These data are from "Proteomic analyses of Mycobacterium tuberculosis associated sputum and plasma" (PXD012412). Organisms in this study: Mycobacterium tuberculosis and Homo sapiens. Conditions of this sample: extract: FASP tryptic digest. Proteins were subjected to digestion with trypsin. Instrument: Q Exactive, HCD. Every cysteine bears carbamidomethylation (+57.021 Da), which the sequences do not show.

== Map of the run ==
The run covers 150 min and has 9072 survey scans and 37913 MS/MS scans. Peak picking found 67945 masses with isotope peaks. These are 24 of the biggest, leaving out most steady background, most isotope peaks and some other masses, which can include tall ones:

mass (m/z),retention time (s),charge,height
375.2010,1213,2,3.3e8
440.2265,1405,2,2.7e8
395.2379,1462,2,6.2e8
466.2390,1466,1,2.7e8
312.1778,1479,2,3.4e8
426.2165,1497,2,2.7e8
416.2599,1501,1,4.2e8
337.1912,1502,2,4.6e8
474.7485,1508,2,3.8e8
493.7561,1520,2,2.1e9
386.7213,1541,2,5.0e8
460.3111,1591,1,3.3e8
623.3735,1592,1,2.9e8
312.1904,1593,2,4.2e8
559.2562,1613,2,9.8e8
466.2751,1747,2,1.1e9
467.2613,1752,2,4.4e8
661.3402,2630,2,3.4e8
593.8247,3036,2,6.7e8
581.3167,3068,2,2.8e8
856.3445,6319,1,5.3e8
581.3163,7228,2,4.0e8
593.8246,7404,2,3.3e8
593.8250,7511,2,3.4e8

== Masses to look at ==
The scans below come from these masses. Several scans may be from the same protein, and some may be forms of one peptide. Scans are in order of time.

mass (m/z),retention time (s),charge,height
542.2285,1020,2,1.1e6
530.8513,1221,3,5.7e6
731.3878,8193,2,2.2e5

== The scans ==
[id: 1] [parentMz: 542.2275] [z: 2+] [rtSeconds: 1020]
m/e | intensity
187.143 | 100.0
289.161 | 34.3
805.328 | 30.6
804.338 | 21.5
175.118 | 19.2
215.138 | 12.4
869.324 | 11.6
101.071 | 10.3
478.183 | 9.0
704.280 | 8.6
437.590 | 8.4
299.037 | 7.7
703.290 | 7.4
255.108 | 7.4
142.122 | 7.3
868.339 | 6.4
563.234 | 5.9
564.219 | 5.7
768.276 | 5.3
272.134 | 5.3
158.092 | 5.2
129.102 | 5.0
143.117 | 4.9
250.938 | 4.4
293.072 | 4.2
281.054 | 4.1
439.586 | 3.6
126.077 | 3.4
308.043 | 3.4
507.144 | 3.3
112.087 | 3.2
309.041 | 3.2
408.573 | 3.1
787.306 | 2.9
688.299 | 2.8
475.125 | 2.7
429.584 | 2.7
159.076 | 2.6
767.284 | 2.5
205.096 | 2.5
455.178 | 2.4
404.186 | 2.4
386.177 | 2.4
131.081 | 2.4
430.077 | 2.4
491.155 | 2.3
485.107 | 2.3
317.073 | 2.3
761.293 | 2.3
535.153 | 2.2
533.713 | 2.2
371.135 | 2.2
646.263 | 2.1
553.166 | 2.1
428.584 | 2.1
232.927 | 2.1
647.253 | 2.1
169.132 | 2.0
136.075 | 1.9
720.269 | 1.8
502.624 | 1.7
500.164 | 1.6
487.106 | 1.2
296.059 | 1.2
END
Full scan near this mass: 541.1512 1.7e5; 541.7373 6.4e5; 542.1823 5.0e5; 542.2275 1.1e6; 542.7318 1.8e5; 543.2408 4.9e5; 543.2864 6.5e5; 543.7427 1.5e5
Identified fragments: 175.118 [y1 +R], 289.161 [y2 +N], 404.186 [y3 +N[Deamidated]], 564.219 [y4 +C], 768.276 [y6 +GM[Oxidation]], 869.324 [y7 +T], 215.138 [b2 +TI], 158.092 [y1-NH3], 272.134 [y2-NH3], 386.177 [y3-H2O], 647.253 [y5-CH4SO], 704.280 [y6-CH4SO], 805.328 [y7-CH4SO], 187.143 [a2], 533.713 [prec-NH3^2+], 131.081 [internal TG-CO], 159.076 [internal TG], 112.087 [imm. R-NH3]
Interpretation: TITGM[Oxidation]CN[Deamidated]NR
Estimated probability: 98%
From: Myeloperoxidase (MPO, P05164)

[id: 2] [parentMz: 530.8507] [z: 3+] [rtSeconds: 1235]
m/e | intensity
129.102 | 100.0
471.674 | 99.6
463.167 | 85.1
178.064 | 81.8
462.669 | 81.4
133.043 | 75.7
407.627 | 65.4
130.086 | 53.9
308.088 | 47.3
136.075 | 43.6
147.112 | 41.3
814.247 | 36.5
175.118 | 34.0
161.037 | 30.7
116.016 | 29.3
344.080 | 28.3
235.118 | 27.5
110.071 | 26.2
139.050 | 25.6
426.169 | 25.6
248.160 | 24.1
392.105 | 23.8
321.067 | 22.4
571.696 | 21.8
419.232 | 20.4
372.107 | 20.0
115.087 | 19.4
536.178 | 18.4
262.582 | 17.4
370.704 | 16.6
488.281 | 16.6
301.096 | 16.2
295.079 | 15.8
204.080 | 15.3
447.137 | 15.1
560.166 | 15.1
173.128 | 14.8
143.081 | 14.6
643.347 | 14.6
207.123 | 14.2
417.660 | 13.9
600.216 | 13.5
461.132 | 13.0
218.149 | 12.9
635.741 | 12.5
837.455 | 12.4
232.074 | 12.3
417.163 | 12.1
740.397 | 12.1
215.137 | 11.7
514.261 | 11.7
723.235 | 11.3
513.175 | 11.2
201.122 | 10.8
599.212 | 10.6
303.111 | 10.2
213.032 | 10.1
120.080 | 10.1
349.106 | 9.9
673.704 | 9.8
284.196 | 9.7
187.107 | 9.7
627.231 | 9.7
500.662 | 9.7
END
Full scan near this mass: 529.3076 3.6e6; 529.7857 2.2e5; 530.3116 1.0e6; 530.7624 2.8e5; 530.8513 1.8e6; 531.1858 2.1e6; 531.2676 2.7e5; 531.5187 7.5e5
Identified fragments: 147.112 [y1 +K], 218.149 [y2 +A], 471.674 [y7^2+], 635.741 [y11^2+], 321.067 [b2 +CC], 392.105 [b3 +A], 129.102 [y1-H2O], 130.086 [y1-NH3], 201.122 [y2-NH3], 462.669 [y7-H2O^2+], 627.231 [y11-NH3^2+], 133.043 [a1], 303.111 [internal CAA], 110.071 [imm. H], 136.075 [imm. Y], 463.167 [y7-H2O^2+ iso1]
Interpretation: CCAAADPHECYAK with a calcium ion in place of two protons (+37.947 Da) (unlocalised)
Estimated probability: 40%
From: Albumin (ALB, P02768), if the peptide is right

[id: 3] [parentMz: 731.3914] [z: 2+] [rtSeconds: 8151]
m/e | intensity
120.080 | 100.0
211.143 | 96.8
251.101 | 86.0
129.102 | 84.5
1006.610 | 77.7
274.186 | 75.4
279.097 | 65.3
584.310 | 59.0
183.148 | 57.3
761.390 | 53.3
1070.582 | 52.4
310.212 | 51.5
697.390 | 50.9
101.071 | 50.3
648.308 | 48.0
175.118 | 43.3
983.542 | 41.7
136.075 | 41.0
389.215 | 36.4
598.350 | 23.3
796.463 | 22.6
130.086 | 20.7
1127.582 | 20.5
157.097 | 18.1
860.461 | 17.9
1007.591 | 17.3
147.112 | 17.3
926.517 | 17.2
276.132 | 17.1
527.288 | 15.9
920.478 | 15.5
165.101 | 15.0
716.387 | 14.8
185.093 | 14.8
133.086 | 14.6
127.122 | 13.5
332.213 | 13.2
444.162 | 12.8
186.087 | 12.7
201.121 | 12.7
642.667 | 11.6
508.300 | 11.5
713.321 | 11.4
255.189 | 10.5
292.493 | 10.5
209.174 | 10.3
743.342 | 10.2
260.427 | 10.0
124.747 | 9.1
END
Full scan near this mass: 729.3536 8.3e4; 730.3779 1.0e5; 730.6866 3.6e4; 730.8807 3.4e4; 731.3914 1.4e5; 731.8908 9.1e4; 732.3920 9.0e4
Identified fragments: 175.118 [y1 +R], 648.308 [y6], 761.390 [y7 +L], 860.461 [y8 +V], 279.097 [b2 +DY], 697.390 [y7-CH4SO], 527.288 [y10-NH3^2+], 584.310 [b5-H2O], 796.463 [b7-H2O], 251.101 [a2], 310.212 [internal PLV], 136.075 [imm. Y]
Interpretation: DYLPLVLGPTAM[Oxidation]R
Estimated probability: 65%
Close rivals: DYLPLVLGP[Oxidation]TAMR, probability 5%
Localization is not certain.
From: Myeloperoxidase (MPO, P05164), if the peptide is right

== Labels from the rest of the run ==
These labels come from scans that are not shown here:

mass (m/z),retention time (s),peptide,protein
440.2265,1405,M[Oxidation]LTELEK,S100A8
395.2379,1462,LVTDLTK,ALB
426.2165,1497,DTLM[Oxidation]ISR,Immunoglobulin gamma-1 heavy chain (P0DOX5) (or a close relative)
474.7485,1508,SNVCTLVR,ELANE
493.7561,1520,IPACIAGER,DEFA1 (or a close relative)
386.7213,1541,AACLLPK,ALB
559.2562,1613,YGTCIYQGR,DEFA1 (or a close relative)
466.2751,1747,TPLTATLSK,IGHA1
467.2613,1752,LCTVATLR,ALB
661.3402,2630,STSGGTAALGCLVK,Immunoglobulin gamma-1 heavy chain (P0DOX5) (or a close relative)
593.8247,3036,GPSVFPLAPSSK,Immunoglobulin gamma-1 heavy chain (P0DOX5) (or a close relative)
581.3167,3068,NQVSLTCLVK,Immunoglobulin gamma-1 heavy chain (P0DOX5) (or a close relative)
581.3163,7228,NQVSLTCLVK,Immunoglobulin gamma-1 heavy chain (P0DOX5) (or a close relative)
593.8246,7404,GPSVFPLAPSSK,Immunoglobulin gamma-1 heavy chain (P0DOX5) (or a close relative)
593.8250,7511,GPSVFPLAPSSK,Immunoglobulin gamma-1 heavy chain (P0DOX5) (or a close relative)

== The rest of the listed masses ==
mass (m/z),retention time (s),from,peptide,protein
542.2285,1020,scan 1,TITGM[Oxidation]CN[Deamidated]NR,MPO
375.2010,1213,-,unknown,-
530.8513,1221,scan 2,CCAAADPHECYAK + a calcium ion in place of two protons (+37.947 Da) (site open) (only a guess),"ALB, if the peptide is right"
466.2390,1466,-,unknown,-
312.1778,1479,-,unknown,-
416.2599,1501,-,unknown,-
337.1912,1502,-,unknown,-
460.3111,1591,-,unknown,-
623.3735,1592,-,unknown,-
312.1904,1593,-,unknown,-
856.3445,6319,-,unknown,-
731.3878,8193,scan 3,DYLPLVLGPTAM[Oxidation]R (uncertain),"MPO, if the peptide is right"